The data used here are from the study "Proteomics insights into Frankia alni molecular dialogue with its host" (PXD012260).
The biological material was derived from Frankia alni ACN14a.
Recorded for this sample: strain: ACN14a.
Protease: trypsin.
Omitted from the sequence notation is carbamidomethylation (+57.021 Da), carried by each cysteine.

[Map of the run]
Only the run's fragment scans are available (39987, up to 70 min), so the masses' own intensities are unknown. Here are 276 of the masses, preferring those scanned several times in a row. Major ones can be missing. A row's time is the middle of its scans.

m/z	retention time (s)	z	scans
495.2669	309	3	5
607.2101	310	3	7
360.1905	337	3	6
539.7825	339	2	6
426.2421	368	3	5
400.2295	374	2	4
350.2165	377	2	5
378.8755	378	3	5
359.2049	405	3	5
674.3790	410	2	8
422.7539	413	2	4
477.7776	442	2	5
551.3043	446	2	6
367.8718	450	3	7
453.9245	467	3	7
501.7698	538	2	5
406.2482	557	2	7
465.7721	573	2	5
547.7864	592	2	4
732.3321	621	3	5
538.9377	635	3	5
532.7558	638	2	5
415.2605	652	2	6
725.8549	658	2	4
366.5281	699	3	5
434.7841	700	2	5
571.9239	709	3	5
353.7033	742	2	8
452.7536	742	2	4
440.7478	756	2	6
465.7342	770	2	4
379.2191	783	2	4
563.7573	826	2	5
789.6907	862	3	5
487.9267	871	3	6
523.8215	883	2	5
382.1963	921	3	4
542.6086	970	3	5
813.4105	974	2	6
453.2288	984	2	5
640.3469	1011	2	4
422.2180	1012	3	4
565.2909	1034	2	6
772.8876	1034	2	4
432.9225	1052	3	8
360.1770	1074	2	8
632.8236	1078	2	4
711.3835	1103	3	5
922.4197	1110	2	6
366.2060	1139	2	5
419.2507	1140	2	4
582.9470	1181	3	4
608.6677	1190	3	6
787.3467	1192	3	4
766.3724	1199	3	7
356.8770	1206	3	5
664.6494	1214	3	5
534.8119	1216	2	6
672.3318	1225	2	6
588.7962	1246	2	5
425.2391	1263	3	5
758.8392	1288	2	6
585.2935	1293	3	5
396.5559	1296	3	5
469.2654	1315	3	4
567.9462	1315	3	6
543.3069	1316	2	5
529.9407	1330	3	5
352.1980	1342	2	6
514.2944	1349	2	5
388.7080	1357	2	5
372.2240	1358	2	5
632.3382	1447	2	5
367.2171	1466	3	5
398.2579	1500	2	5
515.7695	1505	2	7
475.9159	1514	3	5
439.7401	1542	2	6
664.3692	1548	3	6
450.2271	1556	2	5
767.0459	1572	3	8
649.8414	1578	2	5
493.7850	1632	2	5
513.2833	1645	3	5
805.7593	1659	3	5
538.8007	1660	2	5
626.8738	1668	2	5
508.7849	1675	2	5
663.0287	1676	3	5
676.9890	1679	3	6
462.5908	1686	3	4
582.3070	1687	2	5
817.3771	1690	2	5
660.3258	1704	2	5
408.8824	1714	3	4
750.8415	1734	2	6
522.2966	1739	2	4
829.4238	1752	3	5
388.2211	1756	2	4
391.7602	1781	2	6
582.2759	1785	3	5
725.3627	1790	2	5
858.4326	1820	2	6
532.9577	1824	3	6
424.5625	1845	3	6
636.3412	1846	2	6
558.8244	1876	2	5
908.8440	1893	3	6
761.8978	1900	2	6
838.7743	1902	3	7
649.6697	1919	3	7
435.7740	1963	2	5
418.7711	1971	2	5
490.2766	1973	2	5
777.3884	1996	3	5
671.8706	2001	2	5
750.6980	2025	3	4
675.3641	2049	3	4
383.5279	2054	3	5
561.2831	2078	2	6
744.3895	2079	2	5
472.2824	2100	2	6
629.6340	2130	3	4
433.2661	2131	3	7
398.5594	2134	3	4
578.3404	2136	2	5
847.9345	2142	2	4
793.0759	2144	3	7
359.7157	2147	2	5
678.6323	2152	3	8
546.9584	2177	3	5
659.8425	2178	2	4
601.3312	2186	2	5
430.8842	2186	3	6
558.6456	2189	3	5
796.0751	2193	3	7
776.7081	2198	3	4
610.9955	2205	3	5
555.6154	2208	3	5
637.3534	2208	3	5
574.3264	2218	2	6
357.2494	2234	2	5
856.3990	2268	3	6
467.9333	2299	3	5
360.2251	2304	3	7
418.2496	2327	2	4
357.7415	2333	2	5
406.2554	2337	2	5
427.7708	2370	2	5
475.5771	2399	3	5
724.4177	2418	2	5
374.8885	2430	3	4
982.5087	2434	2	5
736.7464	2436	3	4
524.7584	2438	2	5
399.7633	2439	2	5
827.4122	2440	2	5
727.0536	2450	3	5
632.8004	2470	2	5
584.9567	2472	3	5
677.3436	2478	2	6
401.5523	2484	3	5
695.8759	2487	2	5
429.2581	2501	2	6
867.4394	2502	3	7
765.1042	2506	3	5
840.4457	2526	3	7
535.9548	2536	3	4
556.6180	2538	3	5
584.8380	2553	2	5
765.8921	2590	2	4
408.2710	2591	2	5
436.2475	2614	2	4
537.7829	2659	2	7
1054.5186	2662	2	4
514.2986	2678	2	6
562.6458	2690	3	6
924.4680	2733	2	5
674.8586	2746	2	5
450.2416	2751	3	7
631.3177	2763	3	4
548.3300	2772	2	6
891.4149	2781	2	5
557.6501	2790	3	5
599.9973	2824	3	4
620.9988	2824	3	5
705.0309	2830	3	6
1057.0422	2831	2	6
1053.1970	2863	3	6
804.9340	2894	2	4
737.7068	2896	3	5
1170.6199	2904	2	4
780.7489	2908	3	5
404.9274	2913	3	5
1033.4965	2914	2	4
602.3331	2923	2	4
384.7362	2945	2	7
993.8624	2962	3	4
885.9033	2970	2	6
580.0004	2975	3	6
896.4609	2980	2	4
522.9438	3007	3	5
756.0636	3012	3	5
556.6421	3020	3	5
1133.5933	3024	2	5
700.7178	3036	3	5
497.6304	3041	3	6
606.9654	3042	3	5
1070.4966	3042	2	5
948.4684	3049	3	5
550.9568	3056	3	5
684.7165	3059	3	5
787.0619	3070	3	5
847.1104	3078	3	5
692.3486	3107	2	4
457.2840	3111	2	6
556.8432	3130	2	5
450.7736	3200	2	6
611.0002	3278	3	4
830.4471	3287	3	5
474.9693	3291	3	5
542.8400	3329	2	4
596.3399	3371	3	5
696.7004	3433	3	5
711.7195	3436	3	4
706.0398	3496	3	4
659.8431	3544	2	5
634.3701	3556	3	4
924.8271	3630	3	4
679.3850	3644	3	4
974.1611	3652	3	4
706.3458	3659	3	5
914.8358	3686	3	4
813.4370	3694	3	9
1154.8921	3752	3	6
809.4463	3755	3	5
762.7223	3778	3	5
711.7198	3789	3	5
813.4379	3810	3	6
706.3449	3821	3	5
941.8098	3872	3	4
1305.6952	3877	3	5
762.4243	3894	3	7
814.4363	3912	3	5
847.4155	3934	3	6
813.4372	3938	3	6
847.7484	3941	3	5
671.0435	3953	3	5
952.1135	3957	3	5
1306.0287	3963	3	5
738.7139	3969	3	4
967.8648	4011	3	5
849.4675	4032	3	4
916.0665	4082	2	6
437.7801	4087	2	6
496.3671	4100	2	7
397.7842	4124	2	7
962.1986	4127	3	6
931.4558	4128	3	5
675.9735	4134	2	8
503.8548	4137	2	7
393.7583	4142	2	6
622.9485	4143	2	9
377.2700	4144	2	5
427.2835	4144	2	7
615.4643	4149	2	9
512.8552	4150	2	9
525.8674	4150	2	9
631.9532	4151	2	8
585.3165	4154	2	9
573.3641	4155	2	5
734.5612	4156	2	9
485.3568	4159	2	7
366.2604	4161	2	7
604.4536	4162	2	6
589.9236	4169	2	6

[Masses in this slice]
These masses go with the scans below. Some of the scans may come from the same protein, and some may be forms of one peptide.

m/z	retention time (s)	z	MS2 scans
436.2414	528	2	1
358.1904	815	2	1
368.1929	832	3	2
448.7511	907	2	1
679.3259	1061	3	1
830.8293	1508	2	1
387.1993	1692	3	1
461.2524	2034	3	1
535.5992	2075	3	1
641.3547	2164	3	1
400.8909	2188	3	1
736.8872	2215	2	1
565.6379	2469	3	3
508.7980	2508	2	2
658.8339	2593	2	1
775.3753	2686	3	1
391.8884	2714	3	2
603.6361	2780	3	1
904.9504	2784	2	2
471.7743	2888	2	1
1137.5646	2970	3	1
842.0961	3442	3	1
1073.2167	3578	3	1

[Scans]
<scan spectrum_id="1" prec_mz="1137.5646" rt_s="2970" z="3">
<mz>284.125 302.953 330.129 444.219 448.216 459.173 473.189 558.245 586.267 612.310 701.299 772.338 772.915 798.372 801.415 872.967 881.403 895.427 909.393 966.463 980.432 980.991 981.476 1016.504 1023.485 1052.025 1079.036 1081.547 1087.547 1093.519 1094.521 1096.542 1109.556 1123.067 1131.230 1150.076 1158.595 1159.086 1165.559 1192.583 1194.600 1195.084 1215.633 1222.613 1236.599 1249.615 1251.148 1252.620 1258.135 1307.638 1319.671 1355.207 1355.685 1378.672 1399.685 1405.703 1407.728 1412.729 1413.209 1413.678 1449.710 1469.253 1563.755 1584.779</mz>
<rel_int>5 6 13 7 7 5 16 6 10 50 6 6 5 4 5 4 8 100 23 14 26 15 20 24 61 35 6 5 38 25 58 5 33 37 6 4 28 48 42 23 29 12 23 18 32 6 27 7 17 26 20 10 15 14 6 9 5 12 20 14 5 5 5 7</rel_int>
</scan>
Interpretation: no confident match

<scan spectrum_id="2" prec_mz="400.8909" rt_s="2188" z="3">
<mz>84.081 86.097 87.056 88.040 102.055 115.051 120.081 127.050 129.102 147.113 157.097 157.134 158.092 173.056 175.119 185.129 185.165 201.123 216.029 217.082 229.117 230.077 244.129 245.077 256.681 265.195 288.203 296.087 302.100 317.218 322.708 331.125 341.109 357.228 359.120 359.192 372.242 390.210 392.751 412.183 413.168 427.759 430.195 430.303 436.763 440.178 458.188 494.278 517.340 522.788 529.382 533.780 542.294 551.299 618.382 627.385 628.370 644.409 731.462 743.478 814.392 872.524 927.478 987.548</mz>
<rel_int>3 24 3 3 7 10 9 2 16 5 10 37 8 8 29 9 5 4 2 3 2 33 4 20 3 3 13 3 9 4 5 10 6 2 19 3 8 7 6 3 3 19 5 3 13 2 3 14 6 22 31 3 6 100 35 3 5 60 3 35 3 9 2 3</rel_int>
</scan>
Interpretation: VGGDEVDKLLR
Est. probability: 0.99
Protein: Small RNA 2'-O-methyltransferase (FRAAL0279, Q0RTY9)
What each peak is:
175.119 y(1)
288.203 y(2)
529.382 y(4)
265.195 y(4) 2+
644.409 y(5)
322.708 y(5) 2+
743.478 y(6)
372.242 y(6) 2+
872.524 y(7)
436.763 y(7) 2+
987.548 y(8)
494.278 y(8) 2+
522.788 y(9) 2+
551.299 y(10) 2+
157.097 b(2)
458.188 b(5)
158.092 y(1)-NH3
256.681 y(4)-NH3 2+
627.385 y(5)-NH3
427.759 y(7)-H2O 2+
542.294 y(10)-H2O 2+
440.178 b(5)-H2O
129.102 a(2)
430.195 a(5)
87.056 internal-GG-CO
115.051 internal-GG
173.056 internal-GD
201.123 internal-EV-CO
217.082 internal-DE-CO
229.117 internal-EV
230.077 internal-GGD
244.129 internal-DK
245.077 internal-DE
302.100 internal-GDE
359.120 internal-GGDE
84.081 Imm-K-NH3
86.097 Imm-L/I
88.040 Imm-D
102.055 Imm-E
Further peaks fit a co-eluting peptide: ALTSLGLK [z=2] - y(1) 147.113, b(2) 185.129, y(3) 317.218, y(4) 430.303, y(6) 618.382, y(7) 731.462

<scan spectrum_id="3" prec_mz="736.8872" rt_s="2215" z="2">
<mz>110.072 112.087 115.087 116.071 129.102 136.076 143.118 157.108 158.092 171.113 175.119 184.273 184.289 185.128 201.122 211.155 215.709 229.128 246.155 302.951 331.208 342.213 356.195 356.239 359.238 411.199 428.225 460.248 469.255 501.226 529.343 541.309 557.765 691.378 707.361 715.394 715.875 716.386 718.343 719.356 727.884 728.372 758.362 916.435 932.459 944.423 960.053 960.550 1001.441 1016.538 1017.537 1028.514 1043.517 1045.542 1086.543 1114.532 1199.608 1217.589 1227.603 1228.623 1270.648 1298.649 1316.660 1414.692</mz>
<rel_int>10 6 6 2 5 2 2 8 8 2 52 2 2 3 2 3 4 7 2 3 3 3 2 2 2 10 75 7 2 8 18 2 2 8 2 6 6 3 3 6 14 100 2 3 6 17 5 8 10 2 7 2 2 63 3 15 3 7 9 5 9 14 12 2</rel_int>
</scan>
Interpretation: RVGDLGCGEGLLAR
Est. probability: 0.99
Protein: Small RNA 2'-O-methyltransferase (FRAAL0279, Q0RTY9)
What each peak is:
175.119 y(1)
246.155 y(2)
359.238 y(3)
529.343 y(5)
932.459 y(9)
1045.542 y(10)
1217.589 y(12)
1316.660 y(13)
428.225 b(4)
541.309 b(5)
758.362 b(7)
944.423 b(9)
1001.441 b(10)
501.226 b(10) 2+
1114.532 b(11)
557.765 b(11) 2+
1227.603 b(12)
1298.649 b(13)
157.108 y(1)-H2O
158.092 y(1)-NH3
229.128 y(2)-NH3
342.213 y(3)-NH3
1028.514 y(10)-NH3
411.199 b(4)-NH3
1270.648 a(13)
727.884 parent-H2O 2+
728.372 parent-NH3 2+
143.118 internal-LG-CO
171.113 internal-LG
185.128 internal-LA
112.087 Imm-R-NH3

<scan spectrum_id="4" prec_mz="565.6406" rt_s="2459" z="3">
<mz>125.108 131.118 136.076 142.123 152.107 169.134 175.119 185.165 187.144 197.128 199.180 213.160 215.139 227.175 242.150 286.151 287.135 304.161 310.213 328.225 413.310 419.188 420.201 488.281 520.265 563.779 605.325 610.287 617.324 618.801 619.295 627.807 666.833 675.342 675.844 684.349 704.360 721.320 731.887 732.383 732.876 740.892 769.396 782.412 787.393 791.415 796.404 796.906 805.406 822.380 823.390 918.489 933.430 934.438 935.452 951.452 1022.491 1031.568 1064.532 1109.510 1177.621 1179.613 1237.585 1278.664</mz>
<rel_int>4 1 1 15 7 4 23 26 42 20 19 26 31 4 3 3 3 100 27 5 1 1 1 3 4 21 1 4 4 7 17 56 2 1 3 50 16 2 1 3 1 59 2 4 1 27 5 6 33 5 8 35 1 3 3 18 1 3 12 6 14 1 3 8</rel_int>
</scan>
Interpretation: LTLIQSSLTYRDER
Est. probability: 0.99
Protein: Small RNA 2'-O-methyltransferase (FRAAL0279, Q0RTY9)
What each peak is:
175.119 y(1)
304.161 y(2)
419.188 y(3)
420.201 y(6) 2+
520.265 y(8) 2+
563.779 y(9) 2+
627.807 y(10) 2+
684.349 y(11) 2+
740.892 y(12) 2+
791.415 y(13) 2+
215.139 b(2)
328.225 b(3)
286.151 y(2)-H2O
287.135 y(2)-NH3
721.320 y(5)-NH3
822.380 y(6)-NH3
935.452 y(7)-NH3
1022.491 y(8)-NH3
1237.585 y(10)-NH3
618.801 y(10)-H2O 2+
619.295 y(10)-NH3 2+
675.342 y(11)-H2O 2+
731.887 y(12)-H2O 2+
732.383 y(12)-NH3 2+
782.412 y(13)-H2O 2+
197.128 b(2)-H2O
310.213 b(3)-H2O
187.144 a(2)
199.180 internal-LI-CO
227.175 internal-LI
242.150 internal-IQ
136.076 Imm-Y
Further peaks fit a co-eluting peptide: VLITSELAER [z=2] - b(2) 213.160, y(4) 488.281, y(5) 617.324, y(6) 704.360, y(7) 805.406, y(8) 918.489, y(9) 1031.568

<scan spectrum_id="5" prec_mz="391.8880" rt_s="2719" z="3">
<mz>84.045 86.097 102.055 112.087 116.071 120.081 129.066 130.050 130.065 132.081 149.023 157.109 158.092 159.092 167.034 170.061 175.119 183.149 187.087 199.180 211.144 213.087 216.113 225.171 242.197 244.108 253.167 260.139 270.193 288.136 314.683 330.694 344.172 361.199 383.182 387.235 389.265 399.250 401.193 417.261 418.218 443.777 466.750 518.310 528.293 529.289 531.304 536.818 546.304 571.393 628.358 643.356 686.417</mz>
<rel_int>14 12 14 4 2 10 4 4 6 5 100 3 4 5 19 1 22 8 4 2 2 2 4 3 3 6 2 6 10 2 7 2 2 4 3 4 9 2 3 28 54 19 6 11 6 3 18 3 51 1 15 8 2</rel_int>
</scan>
Interpretation: RLFEPLGWR
Est. probability: 0.99
Protein: Small RNA 2'-O-methyltransferase (FRAAL0279, Q0RTY9)
What each peak is:
175.119 y(1)
361.199 y(2)
418.218 y(3)
531.304 y(4)
628.358 y(5)
314.683 y(5) 2+
270.193 b(2)
417.261 b(3)
546.304 b(4)
643.356 b(5)
157.109 y(1)-H2O
158.092 y(1)-NH3
344.172 y(2)-NH3
401.193 y(3)-NH3
253.167 b(2)-NH3
399.250 b(3)-H2O
528.293 b(4)-H2O
242.197 a(2)
389.265 a(3)
518.310 a(4)
183.149 internal-PL-CO
211.144 internal-PL
216.113 internal-GW-CO
244.108 internal-GW
84.045 Imm-E-H2O
86.097 Imm-L/I
102.055 Imm-E
112.087 Imm-R-NH3
120.081 Imm-F
159.092 Imm-W

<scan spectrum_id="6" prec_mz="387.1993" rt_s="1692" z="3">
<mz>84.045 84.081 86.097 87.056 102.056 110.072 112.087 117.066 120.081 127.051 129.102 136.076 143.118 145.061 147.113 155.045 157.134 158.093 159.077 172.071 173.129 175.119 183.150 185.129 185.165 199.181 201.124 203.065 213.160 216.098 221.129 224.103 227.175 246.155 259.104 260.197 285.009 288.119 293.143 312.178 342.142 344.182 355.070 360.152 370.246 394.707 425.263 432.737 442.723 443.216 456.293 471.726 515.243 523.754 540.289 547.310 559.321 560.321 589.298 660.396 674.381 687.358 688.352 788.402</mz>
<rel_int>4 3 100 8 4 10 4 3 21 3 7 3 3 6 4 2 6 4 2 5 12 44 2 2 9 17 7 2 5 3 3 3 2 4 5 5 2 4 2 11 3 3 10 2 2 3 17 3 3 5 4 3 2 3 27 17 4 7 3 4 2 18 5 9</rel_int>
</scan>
Interpretation: LSGNTFDLHR
Est. probability: 0.99
Protein: DSBA-like thioredoxin domain-containing protein (FRAAL4029, Q0RIJ7)
What each peak is:
175.119 y(1)
312.178 y(2)
425.263 y(3)
540.289 y(4)
687.358 y(5)
344.182 y(5) 2+
788.402 y(6)
394.707 y(6) 2+
523.754 y(9) 2+
201.124 b(2)
158.093 y(1)-NH3
442.723 y(7)-H2O 2+
443.216 y(7)-NH3 2+
471.726 y(8)-NH3 2+
515.243 y(9)-NH3 2+
173.129 a(2)
117.066 internal-SG-CO
127.051 internal-SG-H2O
145.061 internal-SG
172.071 internal-GN
216.098 internal-NT
259.104 internal-SGN
360.152 internal-SGNT
86.097 Imm-L/I
87.056 Imm-N
110.072 Imm-H
112.087 Imm-R-NH3
120.081 Imm-F

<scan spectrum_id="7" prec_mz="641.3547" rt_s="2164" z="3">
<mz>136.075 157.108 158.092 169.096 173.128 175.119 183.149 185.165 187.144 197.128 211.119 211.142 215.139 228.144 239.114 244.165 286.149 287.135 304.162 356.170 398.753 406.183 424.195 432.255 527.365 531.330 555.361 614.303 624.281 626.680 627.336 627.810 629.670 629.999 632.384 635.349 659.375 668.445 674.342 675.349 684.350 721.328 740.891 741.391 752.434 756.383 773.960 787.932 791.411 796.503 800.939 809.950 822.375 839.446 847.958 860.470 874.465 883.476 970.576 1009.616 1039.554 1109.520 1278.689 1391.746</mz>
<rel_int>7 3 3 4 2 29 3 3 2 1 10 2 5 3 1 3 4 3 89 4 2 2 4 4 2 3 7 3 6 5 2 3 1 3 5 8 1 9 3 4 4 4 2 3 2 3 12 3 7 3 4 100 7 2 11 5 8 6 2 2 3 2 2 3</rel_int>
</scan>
Against scan 4, the neutral mass is about 227.14 Da heavier. Recurring here: that scan's y(1), y(2), y(10) 2+, y(11) 2+, y(12) 2+ and y(13) 2+. Shifted by that mass: scan 4's b(3) to 555.361 (b(5) here).
Interpretation: ARLTLIQSSLTYRDER
Est. probability: 0.99
Protein: Small RNA 2'-O-methyltransferase (FRAAL0279, Q0RTY9)
What each peak is:
175.119 y(1)
304.162 y(2)
627.810 y(10) 2+
684.350 y(11) 2+
740.891 y(12) 2+
791.411 y(13) 2+
847.958 y(14) 2+
228.144 b(2)
555.361 b(5)
668.445 b(6)
796.503 b(7)
398.753 b(7) 2+
970.576 b(9)
752.434 b(13) 2+
809.950 b(14) 2+
874.465 b(15) 2+
157.108 y(1)-H2O
158.092 y(1)-NH3
286.149 y(2)-H2O
287.135 y(2)-NH3
721.328 y(5)-NH3
822.375 y(6)-NH3
1109.520 y(9)-NH3
675.349 y(11)-H2O 2+
839.446 y(14)-NH3 2+
211.119 b(2)-NH3
800.939 b(14)-H2O 2+
527.365 a(5)
635.349 parent-H2O 3+
187.144 internal-LT-CO
197.128 internal-LT-H2O
215.139 internal-LT
136.075 Imm-Y
741.391 y(12) 2+ M+1

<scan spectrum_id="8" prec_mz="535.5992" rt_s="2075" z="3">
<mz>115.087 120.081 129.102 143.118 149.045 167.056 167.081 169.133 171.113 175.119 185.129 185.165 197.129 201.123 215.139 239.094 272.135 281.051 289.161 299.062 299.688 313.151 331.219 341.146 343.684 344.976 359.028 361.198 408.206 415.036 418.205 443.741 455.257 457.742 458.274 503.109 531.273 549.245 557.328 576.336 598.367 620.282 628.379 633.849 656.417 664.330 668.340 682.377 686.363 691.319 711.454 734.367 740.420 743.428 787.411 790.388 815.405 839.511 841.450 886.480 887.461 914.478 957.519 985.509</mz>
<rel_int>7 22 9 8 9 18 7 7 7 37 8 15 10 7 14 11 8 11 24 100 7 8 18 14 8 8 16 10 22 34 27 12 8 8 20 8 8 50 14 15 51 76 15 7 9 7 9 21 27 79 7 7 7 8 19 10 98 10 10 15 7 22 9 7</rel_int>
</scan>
Interpretation: FGRPVEEVAAMENR
Est. probability: 0.99
Protein: DSBA-like thioredoxin domain-containing protein (FRAAL4029, Q0RIJ7)
What each peak is:
175.119 y(1)
289.161 y(2)
418.205 y(3)
549.245 y(4)
620.282 y(5)
691.319 y(6)
790.388 y(7)
361.198 b(3)
686.363 b(6)
343.684 b(6) 2+
815.405 b(7)
408.206 b(7) 2+
914.478 b(8)
457.742 b(8) 2+
985.509 b(9)
272.135 y(2)-NH3
787.411 a(7)
886.480 a(8)
957.519 a(9)
143.118 internal-VA-CO
169.133 internal-PV-CO
171.113 internal-VA
197.129 internal-PV
120.081 Imm-F

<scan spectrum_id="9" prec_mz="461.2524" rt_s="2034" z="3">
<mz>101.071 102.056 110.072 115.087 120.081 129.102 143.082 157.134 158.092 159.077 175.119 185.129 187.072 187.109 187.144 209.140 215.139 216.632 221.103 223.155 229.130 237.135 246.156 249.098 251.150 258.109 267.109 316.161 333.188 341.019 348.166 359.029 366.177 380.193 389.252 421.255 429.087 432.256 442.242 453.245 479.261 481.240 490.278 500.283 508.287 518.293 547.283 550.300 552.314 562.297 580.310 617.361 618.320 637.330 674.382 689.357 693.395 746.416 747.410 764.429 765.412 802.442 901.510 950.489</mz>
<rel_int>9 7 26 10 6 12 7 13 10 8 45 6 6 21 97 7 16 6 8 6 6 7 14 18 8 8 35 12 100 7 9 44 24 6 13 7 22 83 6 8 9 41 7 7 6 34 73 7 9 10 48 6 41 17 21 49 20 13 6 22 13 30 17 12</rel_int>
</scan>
Interpretation: TIEHVLAADVSAR
Est. probability: 0.99
Protein: Small RNA 2'-O-methyltransferase (FRAAL0279, Q0RTY9)
What each peak is:
175.119 y(1)
246.156 y(2)
333.188 y(3)
432.256 y(4)
216.632 y(4) 2+
547.283 y(5)
618.320 y(6)
689.357 y(7)
802.442 y(8)
901.510 y(9)
215.139 b(2)
481.240 b(4)
580.310 b(5)
693.395 b(6)
764.429 b(7)
950.489 b(9)
158.092 y(1)-NH3
229.130 y(2)-NH3
316.161 y(3)-NH3
562.297 b(5)-H2O
746.416 b(7)-H2O
187.144 a(2)
453.245 a(4)
552.314 a(5)
115.087 internal-AA-CO
143.082 internal-AA
157.134 internal-LA-CO
159.077 internal-SA
185.129 internal-LA
187.072 internal-AD
187.109 internal-VS
209.140 internal-HV-CO
237.135 internal-HV
249.098 internal-EH-H2O
258.109 internal-AAD
267.109 internal-EH
348.166 internal-EHV-H2O
366.177 internal-EHV
380.193 internal-IEH
421.255 internal-HVLA
479.261 internal-IEHV
102.056 Imm-E
110.072 Imm-H

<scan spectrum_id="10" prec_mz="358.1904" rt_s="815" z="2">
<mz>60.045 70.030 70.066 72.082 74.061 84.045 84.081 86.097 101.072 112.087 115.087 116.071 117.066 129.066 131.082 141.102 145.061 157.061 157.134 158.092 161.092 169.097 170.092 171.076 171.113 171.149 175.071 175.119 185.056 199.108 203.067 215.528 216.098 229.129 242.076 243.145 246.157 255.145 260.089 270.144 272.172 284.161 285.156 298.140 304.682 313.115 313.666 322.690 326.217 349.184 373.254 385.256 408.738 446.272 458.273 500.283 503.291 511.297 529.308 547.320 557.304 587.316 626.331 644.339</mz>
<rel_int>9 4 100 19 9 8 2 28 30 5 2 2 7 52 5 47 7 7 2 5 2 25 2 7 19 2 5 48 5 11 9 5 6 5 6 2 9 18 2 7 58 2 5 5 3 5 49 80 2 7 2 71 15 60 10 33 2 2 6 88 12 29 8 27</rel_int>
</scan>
Interpretation: AGSDLPR
Est. probability: 0.99
Protein: Small RNA 2'-O-methyltransferase (FRAAL0279, Q0RTY9)
What each peak is:
175.119 y(1)
272.172 y(2)
385.256 y(3)
500.283 y(4)
587.316 y(5)
644.339 y(6)
129.066 b(2)
216.098 b(3)
158.092 y(1)-NH3
255.145 y(2)-NH3
285.156 y(5)-H2O 2+
626.331 y(6)-H2O
313.666 y(6)-H2O 2+
313.115 b(4)-H2O
101.072 a(2)
349.184 parent-H2O 2+
117.066 internal-GS-CO
145.061 internal-GS
175.071 internal-SD-CO
185.056 internal-SD-H2O
203.067 internal-SD
242.076 internal-GSD-H2O
260.089 internal-GSD
60.045 Imm-S
70.066 Imm-P
86.097 Imm-L/I
112.087 Imm-R-NH3

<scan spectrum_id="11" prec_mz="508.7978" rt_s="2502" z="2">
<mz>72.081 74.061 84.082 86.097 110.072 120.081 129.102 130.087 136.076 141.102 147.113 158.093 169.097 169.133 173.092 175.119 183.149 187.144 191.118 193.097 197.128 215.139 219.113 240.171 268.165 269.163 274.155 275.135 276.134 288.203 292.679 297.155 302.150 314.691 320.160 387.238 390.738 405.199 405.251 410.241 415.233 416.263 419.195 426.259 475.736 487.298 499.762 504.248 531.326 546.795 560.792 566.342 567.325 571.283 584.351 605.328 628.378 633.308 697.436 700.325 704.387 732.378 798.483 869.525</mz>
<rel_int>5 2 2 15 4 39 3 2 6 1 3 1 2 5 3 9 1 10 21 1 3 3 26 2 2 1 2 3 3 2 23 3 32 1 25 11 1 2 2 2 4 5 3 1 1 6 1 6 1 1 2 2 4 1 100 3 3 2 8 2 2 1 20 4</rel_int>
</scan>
Interpretation: FATLPAGALR
Est. probability: 0.99
Protein: Small RNA 2'-O-methyltransferase (FRAAL0279, Q0RTY9)
What each peak is:
175.119 y(1)
288.203 y(2)
416.263 y(4)
487.298 y(5)
584.351 y(6)
292.679 y(6) 2+
697.436 y(7)
798.483 y(8)
869.525 y(9)
219.113 b(2)
320.160 b(3)
158.093 y(1)-NH3
567.325 y(6)-NH3
390.738 y(8)-H2O 2+
426.259 y(9)-H2O 2+
302.150 b(3)-H2O
415.233 b(4)-H2O
191.118 a(2)
141.102 internal-PA-CO
169.097 internal-PA
173.092 internal-AT
187.144 internal-TL-CO
197.128 internal-TL-H2O
215.139 internal-TL
297.155 internal-PAGA
410.241 internal-PAGAL
74.061 Imm-T
86.097 Imm-L/I
120.081 Imm-F

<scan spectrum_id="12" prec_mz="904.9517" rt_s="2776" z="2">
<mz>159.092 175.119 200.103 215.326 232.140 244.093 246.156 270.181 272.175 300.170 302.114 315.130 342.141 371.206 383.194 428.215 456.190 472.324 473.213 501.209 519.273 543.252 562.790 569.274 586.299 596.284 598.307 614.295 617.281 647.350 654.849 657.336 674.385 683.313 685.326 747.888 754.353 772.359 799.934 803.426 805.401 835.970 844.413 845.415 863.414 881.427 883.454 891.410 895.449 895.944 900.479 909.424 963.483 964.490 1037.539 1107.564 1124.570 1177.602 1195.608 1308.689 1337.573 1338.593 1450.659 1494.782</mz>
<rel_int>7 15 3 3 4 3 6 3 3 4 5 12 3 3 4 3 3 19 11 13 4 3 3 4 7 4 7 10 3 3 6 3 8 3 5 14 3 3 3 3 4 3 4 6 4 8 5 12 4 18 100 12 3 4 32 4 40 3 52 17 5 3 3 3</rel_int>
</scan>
Interpretation: AGADWLASHPESDLIAR
Est. probability: 0.99
Protein: Small RNA 2'-O-methyltransferase (FRAAL0279, Q0RTY9)
What each peak is:
175.119 y(1)
246.156 y(2)
472.324 y(4)
674.385 y(6)
803.426 y(7)
900.479 y(8)
1037.539 y(9)
519.273 y(9) 2+
1124.570 y(10)
562.790 y(10) 2+
1195.608 y(11)
598.307 y(11) 2+
1308.689 y(12)
654.849 y(12) 2+
1494.782 y(13)
747.888 y(13) 2+
805.401 y(14) 2+
200.103 b(3)
315.130 b(4)
501.209 b(5)
614.295 b(6)
685.326 b(7)
772.359 b(8)
909.424 b(9)
1337.573 b(13)
1450.659 b(14)
883.454 y(8)-NH3
1177.602 y(11)-H2O
596.284 b(6)-H2O
754.353 b(8)-H2O
891.410 b(9)-H2O
473.213 a(5)
586.299 a(6)
657.336 a(7)
881.427 a(9)
895.944 parent-H2O 2+
244.093 internal-GAD
272.175 internal-WL-CO
300.170 internal-WL
302.114 internal-DW
371.206 internal-WLA
159.092 Imm-W

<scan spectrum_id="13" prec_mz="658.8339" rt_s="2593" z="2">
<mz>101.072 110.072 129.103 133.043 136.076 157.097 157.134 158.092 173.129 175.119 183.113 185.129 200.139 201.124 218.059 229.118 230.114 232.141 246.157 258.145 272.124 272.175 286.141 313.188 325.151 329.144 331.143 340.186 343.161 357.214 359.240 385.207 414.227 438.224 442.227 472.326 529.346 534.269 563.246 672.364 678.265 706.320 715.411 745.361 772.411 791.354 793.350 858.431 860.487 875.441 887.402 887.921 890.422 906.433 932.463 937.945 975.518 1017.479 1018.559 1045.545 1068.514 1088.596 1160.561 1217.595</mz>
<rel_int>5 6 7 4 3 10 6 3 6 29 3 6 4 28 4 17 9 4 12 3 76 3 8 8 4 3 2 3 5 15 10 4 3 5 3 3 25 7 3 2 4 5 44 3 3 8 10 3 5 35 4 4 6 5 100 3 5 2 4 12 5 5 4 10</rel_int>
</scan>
Relative to scan 3, this peptide measures about 156.11 Da lighter. Recurring here: scan 3's y(1), y(2), y(3), y(5), y(9), y(10) and y(12). Shifted by that mass: that scan's b(4) to 272.124 (b(3) here), b(5) to 385.207 (b(4) here).
Interpretation: VGDLGCGEGLLAR
Est. probability: 0.99
Protein: Small RNA 2'-O-methyltransferase (FRAAL0279, Q0RTY9)
What each peak is:
175.119 y(1)
246.157 y(2)
359.240 y(3)
472.326 y(4)
529.346 y(5)
715.411 y(7)
875.441 y(8)
438.224 y(8) 2+
932.463 y(9)
1045.545 y(10)
1217.595 y(12)
157.097 b(2)
272.124 b(3)
385.207 b(4)
442.227 b(5)
158.092 y(1)-NH3
129.103 a(2)
357.214 a(4)
201.124 internal-DL-CO
218.059 internal-GC
229.118 internal-DL
286.141 internal-GDL
331.143 internal-LGC
343.161 internal-GDLG
133.043 Imm-C(cam)
Further peaks fit a co-eluting peptide: LAQLVLDDTDGR [z=2] - b(2) 185.129, y(2) 232.141, b(3) 313.188, y(5) 563.246, y(6) 678.265, y(7) 791.354, y(8) 890.422

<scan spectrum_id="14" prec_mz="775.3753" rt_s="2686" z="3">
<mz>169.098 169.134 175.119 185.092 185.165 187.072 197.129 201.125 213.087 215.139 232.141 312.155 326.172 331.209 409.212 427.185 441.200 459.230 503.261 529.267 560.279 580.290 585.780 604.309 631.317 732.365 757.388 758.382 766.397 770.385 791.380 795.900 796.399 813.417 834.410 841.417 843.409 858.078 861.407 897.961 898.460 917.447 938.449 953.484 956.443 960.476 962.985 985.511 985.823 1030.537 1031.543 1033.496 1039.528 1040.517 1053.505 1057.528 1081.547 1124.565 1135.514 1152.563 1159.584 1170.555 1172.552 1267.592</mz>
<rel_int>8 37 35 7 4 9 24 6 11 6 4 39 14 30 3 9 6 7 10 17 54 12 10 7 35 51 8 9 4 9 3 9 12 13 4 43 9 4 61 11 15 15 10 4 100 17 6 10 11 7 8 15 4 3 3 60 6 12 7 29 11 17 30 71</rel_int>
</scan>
Interpretation: DAGGDRLGVDPVDPVETAGGDVGR
Est. probability: 0.99
Protein: Peptidoglycan bound protein (FRAAL2018, Q0RP66)
What each peak is:
175.119 y(1)
232.141 y(2)
331.209 y(3)
503.261 y(5)
560.279 y(6)
631.317 y(7)
732.365 y(8)
861.407 y(9)
960.476 y(10)
1057.528 y(11)
529.267 y(11) 2+
1172.552 y(12)
187.072 b(2)
841.417 b(9)
956.443 b(10)
1053.505 b(11)
1152.563 b(12)
1267.592 b(13)
813.417 a(9)
1124.565 a(12)
169.134 internal-PV-CO
185.092 internal-DP-CO
197.129 internal-PV
213.087 internal-DP
312.155 internal-VDP
326.172 internal-PVE
409.212 internal-PVDP
427.185 internal-DPVD
441.200 internal-DPVE

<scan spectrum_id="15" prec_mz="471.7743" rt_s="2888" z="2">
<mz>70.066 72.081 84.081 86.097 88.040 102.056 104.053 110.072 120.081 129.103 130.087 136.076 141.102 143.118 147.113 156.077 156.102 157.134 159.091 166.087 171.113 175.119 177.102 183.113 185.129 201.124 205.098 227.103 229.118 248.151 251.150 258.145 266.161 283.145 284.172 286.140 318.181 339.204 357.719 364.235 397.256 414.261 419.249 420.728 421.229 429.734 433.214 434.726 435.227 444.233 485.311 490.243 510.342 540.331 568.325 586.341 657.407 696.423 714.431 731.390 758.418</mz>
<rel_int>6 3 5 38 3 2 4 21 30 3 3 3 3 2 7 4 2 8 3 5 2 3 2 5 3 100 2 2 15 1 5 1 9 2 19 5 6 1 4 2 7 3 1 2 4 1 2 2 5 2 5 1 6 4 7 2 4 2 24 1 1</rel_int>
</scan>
Interpretation: DLGFLLHK
Est. probability: 0.99
Protein: Small RNA 2'-O-methyltransferase (FRAAL0279, Q0RTY9)
What each peak is:
147.113 y(1)
284.172 y(2)
397.256 y(3)
510.342 y(4)
657.407 y(5)
714.431 y(6)
357.719 y(6) 2+
414.261 y(7) 2+
229.118 b(2)
286.140 b(3)
129.103 y(1)-H2O
130.087 y(1)-NH3
266.161 y(2)-H2O
88.040 a(1)
201.124 a(2)
258.145 a(3)
143.118 internal-LG-CO
171.113 internal-LG
177.102 internal-GF-CO
205.098 internal-GF
251.150 internal-LH
318.181 internal-LGF
364.235 internal-LLH
84.081 Imm-K-NH3
86.097 Imm-L/I
110.072 Imm-H
120.081 Imm-F

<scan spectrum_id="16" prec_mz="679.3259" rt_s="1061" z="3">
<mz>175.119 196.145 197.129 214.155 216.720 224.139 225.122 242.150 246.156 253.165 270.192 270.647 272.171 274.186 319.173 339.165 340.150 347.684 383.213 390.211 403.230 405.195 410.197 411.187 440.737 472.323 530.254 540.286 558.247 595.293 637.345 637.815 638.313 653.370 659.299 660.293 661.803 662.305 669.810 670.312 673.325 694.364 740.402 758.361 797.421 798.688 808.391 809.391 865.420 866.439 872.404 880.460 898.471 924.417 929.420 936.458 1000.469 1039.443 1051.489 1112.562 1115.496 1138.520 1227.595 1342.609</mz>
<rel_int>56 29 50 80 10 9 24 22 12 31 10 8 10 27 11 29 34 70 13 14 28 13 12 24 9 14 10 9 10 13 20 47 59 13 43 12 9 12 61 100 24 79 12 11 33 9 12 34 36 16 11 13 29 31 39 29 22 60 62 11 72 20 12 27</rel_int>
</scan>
Interpretation: IRPTNASGTVDDDGPHEVR
Est. probability: 0.90
Protein: SWIM-type domain-containing protein (FRAAL1118, Q0RRN5)
What each peak is:
175.119 y(1)
274.186 y(2)
403.230 y(3)
540.286 y(4)
270.647 y(4) 2+
637.345 y(5)
319.173 y(5) 2+
694.364 y(6)
347.684 y(6) 2+
809.391 y(7)
405.195 y(7) 2+
924.417 y(8)
1039.443 y(9)
1138.520 y(10)
270.192 b(2)
653.370 b(6)
740.402 b(7)
797.421 b(8)
898.471 b(9)
1112.562 b(11)
1227.595 b(12)
1342.609 b(13)
339.165 y(6)-NH3 2+
253.165 b(2)-NH3
390.211 b(8)-H2O 2+
880.460 b(9)-H2O
440.737 b(9)-H2O 2+
673.325 parent-H2O 3+

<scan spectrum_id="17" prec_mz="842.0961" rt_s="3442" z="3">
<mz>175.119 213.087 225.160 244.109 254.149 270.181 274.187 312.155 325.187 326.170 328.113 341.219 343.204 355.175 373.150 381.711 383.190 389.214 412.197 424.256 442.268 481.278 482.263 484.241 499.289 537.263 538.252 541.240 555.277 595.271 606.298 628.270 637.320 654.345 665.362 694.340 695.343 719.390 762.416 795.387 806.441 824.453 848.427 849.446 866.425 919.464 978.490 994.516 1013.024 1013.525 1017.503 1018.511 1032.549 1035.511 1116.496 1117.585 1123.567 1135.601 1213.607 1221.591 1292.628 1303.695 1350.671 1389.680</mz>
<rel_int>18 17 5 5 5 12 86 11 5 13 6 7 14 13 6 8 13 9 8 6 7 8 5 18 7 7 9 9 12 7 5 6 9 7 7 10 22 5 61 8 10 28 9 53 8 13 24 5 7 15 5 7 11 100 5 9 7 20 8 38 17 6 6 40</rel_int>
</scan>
Interpretation: VAVATGPLDPDVPAWGESPYLDVR
Est. probability: 0.99
Protein: Small RNA 2'-O-methyltransferase (FRAAL0279, Q0RTY9)
What each peak is:
175.119 y(1)
274.187 y(2)
389.214 y(3)
665.362 y(5)
762.416 y(6)
381.711 y(6) 2+
849.446 y(7)
978.490 y(8)
1035.511 y(9)
1221.591 y(10)
1292.628 y(11)
1389.680 y(12)
695.343 y(12) 2+
270.181 b(3)
341.219 b(4)
442.268 b(5)
499.289 b(6)
824.453 b(9)
1135.601 b(12)
1303.695 b(14)
1017.503 y(9)-H2O
424.256 b(5)-H2O
481.278 b(6)-H2O
806.441 b(9)-H2O
1117.585 b(12)-H2O
213.087 internal-DP
244.109 internal-WG
312.155 internal-PDV
326.170 internal-PLD
328.113 internal-DPD
355.175 internal-PAW
373.150 internal-WGE
383.190 internal-GPLD
412.197 internal-PAWG
538.252 internal-PLDPD
541.240 internal-PAWGE
628.270 internal-PAWGES
637.320 internal-PLDPDV

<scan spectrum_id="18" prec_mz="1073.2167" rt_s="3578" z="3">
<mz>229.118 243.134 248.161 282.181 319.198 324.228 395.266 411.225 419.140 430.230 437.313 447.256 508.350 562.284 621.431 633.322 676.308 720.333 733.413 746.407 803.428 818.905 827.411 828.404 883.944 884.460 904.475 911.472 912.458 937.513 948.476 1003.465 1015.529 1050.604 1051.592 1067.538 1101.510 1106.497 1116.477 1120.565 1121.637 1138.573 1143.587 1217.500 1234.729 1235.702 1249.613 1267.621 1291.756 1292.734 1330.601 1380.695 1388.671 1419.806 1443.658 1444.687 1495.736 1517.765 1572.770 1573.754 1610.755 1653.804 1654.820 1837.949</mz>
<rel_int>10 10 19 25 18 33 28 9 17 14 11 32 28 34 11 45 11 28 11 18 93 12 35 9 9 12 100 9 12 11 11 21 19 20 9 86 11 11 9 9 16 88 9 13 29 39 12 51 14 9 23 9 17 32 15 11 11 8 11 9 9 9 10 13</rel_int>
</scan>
Interpretation: ALPLILTFHDLGQSTDDLEAYTGLADQATK
Est. probability: 0.99
Protein: Uncharacterized protein (FRAAL5775, Q0RDQ9)
What each peak is:
248.161 y(2)
319.198 y(3)
447.256 y(4)
562.284 y(5)
633.322 y(6)
746.407 y(7)
803.428 y(8)
904.475 y(9)
1067.538 y(10)
1138.573 y(11)
1267.621 y(12)
1380.695 y(13)
1495.736 y(14)
1610.755 y(15)
282.181 b(3)
395.266 b(4)
508.350 b(5)
621.431 b(6)
1121.637 b(10)
1234.729 b(11)
1291.756 b(12)
1419.806 b(13)
1837.949 b(17)
430.230 y(4)-NH3
1120.565 y(11)-H2O
1249.613 y(12)-H2O
229.118 internal-DL
243.134 internal-LE
324.228 internal-LPL
419.140 internal-STDD
437.313 internal-LPLI

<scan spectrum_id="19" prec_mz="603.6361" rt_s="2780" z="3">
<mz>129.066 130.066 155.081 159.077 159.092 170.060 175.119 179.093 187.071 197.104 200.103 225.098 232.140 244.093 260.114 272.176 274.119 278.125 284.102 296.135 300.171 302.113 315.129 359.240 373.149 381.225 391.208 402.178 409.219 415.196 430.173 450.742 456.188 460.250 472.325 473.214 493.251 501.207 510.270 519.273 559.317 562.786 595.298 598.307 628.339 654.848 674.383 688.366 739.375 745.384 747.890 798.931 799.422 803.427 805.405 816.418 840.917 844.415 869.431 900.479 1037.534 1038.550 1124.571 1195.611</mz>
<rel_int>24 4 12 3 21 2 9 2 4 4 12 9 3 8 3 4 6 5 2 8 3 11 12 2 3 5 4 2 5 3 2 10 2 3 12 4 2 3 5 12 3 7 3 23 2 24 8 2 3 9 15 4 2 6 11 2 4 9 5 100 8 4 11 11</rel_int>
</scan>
Same neutral mass as scan 12, at another charge and at about the same time. Shared peaks include that scan's y(9) 2+, y(10), y(10) 2+, y(11), y(11) 2+, y(12) 2+, y(13) 2+ and y(14) 2+.
Interpretation: AGADWLASHPESDLIAR
Est. probability: 0.99
Protein: Small RNA 2'-O-methyltransferase (FRAAL0279, Q0RTY9)
What each peak is:
175.119 y(1)
359.240 y(3)
472.325 y(4)
674.383 y(6)
803.427 y(7)
900.479 y(8)
450.742 y(8) 2+
1037.534 y(9)
519.273 y(9) 2+
1124.571 y(10)
562.786 y(10) 2+
1195.611 y(11)
598.307 y(11) 2+
654.848 y(12) 2+
747.890 y(13) 2+
805.405 y(14) 2+
840.917 y(15) 2+
869.431 y(16) 2+
129.066 b(2)
200.103 b(3)
315.129 b(4)
501.207 b(5)
510.270 y(9)-H2O 2+
739.375 y(13)-NH3 2+
473.214 a(5)
159.077 internal-AS
187.071 internal-AD
197.104 internal-SH-CO
225.098 internal-SH
244.093 internal-GAD
272.176 internal-WL-CO
274.119 internal-DW-CO
278.125 internal-ASH-H2O
296.135 internal-ASH
300.171 internal-WL
302.113 internal-DW
373.149 internal-ADW
409.219 internal-LASH
415.196 internal-DWL
430.173 internal-GADW
159.092 Imm-W
Further peaks fit a co-eluting peptide: RDGVTVTDFAGEVVEGR [z=3] - y(2) 232.140, y(4) 460.250, y(5) 559.317, b(6) 628.339, y(6) 688.366, y(7) 745.384, y(8) 816.418, b(8) 844.415

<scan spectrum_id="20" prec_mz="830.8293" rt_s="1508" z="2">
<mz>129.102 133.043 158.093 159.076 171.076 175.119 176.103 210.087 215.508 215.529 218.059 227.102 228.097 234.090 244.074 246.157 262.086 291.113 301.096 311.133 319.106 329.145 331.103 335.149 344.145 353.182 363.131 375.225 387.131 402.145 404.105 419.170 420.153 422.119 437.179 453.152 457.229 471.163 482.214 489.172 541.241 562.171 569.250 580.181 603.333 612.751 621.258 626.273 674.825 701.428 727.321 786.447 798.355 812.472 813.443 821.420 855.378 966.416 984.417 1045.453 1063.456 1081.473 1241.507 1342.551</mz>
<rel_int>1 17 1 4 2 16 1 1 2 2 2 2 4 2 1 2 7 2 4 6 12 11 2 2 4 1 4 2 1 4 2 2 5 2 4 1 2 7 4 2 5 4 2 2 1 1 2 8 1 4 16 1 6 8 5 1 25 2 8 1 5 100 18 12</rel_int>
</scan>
Interpretation: TGCTCPEGATGSFCR
Est. probability: 0.99
Protein: SWIM-type domain-containing protein (FRAAL1118, Q0RRN5)
What each peak is:
175.119 y(1)
335.149 y(2)
482.214 y(3)
569.250 y(4)
626.273 y(5)
727.321 y(6)
798.355 y(7)
855.378 y(8)
984.417 y(9)
1081.473 y(10)
541.241 y(10) 2+
1241.507 y(11)
621.258 y(11) 2+
1342.551 y(12)
159.076 b(2)
319.106 b(3)
420.153 b(4)
580.181 b(5)
158.093 y(1)-NH3
966.416 y(9)-H2O
1063.456 y(10)-H2O
612.751 y(11)-NH3 2+
301.096 b(3)-H2O
402.145 b(4)-H2O
562.171 b(5)-H2O
291.113 a(3)
218.059 internal-GC
227.102 internal-PE
234.090 internal-CT-CO
244.074 internal-CT-H2O
262.086 internal-CT
387.131 internal-CPE
404.105 internal-CTC-H2O
422.119 internal-CTC
133.043 Imm-C(cam)

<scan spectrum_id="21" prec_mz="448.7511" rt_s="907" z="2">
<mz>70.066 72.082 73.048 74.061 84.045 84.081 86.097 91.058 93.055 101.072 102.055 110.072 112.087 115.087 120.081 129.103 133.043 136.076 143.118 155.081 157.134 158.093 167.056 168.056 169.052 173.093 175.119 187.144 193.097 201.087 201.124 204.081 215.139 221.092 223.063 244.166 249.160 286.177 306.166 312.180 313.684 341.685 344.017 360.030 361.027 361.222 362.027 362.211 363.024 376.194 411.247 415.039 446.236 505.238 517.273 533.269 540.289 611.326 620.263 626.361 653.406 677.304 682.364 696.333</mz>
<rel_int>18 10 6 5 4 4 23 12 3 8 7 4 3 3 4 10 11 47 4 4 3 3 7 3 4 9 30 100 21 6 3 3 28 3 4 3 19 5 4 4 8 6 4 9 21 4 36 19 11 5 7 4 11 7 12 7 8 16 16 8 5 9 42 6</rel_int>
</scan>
Interpretation: not identified

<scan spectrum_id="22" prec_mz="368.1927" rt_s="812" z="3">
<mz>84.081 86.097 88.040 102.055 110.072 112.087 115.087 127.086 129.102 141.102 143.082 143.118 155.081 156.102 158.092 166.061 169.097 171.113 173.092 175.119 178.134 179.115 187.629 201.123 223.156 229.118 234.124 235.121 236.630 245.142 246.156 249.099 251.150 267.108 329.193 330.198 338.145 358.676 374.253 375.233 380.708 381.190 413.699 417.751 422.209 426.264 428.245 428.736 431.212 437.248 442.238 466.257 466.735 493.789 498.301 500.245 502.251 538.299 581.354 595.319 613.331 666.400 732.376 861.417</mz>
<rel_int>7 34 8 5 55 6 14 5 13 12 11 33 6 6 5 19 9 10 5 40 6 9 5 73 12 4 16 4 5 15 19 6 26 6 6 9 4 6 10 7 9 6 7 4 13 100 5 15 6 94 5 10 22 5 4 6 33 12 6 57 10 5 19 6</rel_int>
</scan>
Interpretation: VAAEHGYTVR
Est. probability: 0.99
Protein: Small RNA 2'-O-methyltransferase (FRAAL0279, Q0RTY9)
What each peak is:
175.119 y(1)
375.233 y(3)
538.299 y(4)
595.319 y(5)
732.376 y(6)
861.417 y(7)
431.212 y(7) 2+
466.735 y(8) 2+
502.251 y(9) 2+
171.113 b(2)
158.092 y(1)-NH3
179.115 y(3)-H2O 2+
422.209 y(7)-H2O 2+
143.118 a(2)
338.145 internal-AEH
102.055 Imm-E
110.072 Imm-H
112.087 Imm-R-NH3

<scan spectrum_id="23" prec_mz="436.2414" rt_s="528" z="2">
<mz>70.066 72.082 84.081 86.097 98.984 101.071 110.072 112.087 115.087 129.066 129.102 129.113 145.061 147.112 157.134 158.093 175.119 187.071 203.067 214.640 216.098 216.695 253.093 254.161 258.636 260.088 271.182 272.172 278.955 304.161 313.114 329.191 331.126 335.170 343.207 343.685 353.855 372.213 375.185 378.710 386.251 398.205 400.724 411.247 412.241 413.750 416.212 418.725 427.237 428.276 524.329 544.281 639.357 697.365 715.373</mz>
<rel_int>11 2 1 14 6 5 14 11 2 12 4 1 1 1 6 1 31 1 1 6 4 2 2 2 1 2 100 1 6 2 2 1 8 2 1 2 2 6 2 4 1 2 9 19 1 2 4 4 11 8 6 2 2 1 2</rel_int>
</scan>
Against scan 10, this peptide measures about 156.10 Da heavier. The peaks in common include that scan's b(2), b(3) and y(1). Shifted by that mass: that scan's y(2) to 428.276 (y(3) here).
Interpretation: AGSDLPRR
Est. probability: 0.99
Protein: Small RNA 2'-O-methyltransferase (FRAAL0279, Q0RTY9)
What each peak is:
175.119 y(1)
428.276 y(3)
271.182 y(4) 2+
372.213 y(6) 2+
400.724 y(7) 2+
129.066 b(2)
216.098 b(3)
331.126 b(4)
697.365 b(7)
158.093 y(1)-NH3
411.247 y(3)-NH3
524.329 y(4)-NH3
639.357 y(5)-NH3
313.114 b(4)-H2O
101.071 a(2)
427.237 parent-H2O 2+
145.061 internal-GS
203.067 internal-SD
254.161 internal-PR
260.088 internal-GSD
70.066 Imm-P
86.097 Imm-L/I
112.087 Imm-R-NH3
129.113 Imm-R

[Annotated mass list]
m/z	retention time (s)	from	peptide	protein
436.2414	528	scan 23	AGSDLPRR	Small RNA 2'-O-methyltransferase (Q0RTY9)
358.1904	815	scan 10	AGSDLPR	Small RNA 2'-O-methyltransferase (Q0RTY9)
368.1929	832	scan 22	VAAEHGYTVR	Small RNA 2'-O-methyltransferase (Q0RTY9)
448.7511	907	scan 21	not assigned	-
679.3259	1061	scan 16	IRPTNASGTVDDDGPHEVR	SWIM-type domain-containing protein (Q0RRN5)
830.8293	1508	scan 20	TGCTCPEGATGSFCR	SWIM-type domain-containing protein (Q0RRN5)
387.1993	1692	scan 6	LSGNTFDLHR	DSBA-like thioredoxin domain-containing protein (Q0RIJ7)
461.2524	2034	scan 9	TIEHVLAADVSAR	Small RNA 2'-O-methyltransferase (Q0RTY9)
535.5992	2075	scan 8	FGRPVEEVAAMENR	DSBA-like thioredoxin domain-containing protein (Q0RIJ7)
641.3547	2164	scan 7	ARLTLIQSSLTYRDER	Small RNA 2'-O-methyltransferase (Q0RTY9)
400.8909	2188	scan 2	VGGDEVDKLLR	Small RNA 2'-O-methyltransferase (Q0RTY9)
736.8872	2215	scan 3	RVGDLGCGEGLLAR	Small RNA 2'-O-methyltransferase (Q0RTY9)
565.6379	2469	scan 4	LTLIQSSLTYRDER	Small RNA 2'-O-methyltransferase (Q0RTY9)
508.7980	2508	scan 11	FATLPAGALR	Small RNA 2'-O-methyltransferase (Q0RTY9)
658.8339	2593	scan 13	VGDLGCGEGLLAR	Small RNA 2'-O-methyltransferase (Q0RTY9)
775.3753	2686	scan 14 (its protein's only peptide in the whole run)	DAGGDRLGVDPVDPVETAGGDVGR	Peptidoglycan bound protein (Q0RP66) (rests on one peptide)
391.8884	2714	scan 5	RLFEPLGWR	Small RNA 2'-O-methyltransferase (Q0RTY9)
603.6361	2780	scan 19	AGADWLASHPESDLIAR	Small RNA 2'-O-methyltransferase (Q0RTY9)
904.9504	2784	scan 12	AGADWLASHPESDLIAR	Small RNA 2'-O-methyltransferase (Q0RTY9)
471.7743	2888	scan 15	DLGFLLHK	Small RNA 2'-O-methyltransferase (Q0RTY9)
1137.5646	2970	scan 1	not assigned	-
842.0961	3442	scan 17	VAVATGPLDPDVPAWGESPYLDVR	Small RNA 2'-O-methyltransferase (Q0RTY9)
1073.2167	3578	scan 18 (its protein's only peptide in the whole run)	ALPLILTFHDLGQSTDDLEAYTGLADQATK	Uncharacterized protein (Q0RDQ9) (rests on one peptide)

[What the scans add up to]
- Scans 2, 3, 4, 5, 7, 9, 10, 11, 12, 13, 15, 17, 19, 22 and 23: 14 peptides of Small RNA 2'-O-methyltransferase (FRAAL0279, Q0RTY9). These scans cover residues 22-29, 138-177, 206-233, 299-312, 319-331, 351-366, 416-425 and 445-454 of its 480 residues.
- Scans 6 and 8: 2 peptides of DSBA-like thioredoxin domain-containing protein (FRAAL4029, Q0RIJ7). These scans cover residues 61-74 and 91-100 of its 212 residues.
- Scans 16 and 20: 2 peptides of SWIM-type domain-containing protein (FRAAL1118, Q0RRN5). These scans cover residues 14-32 and 42-56 of its 151 residues.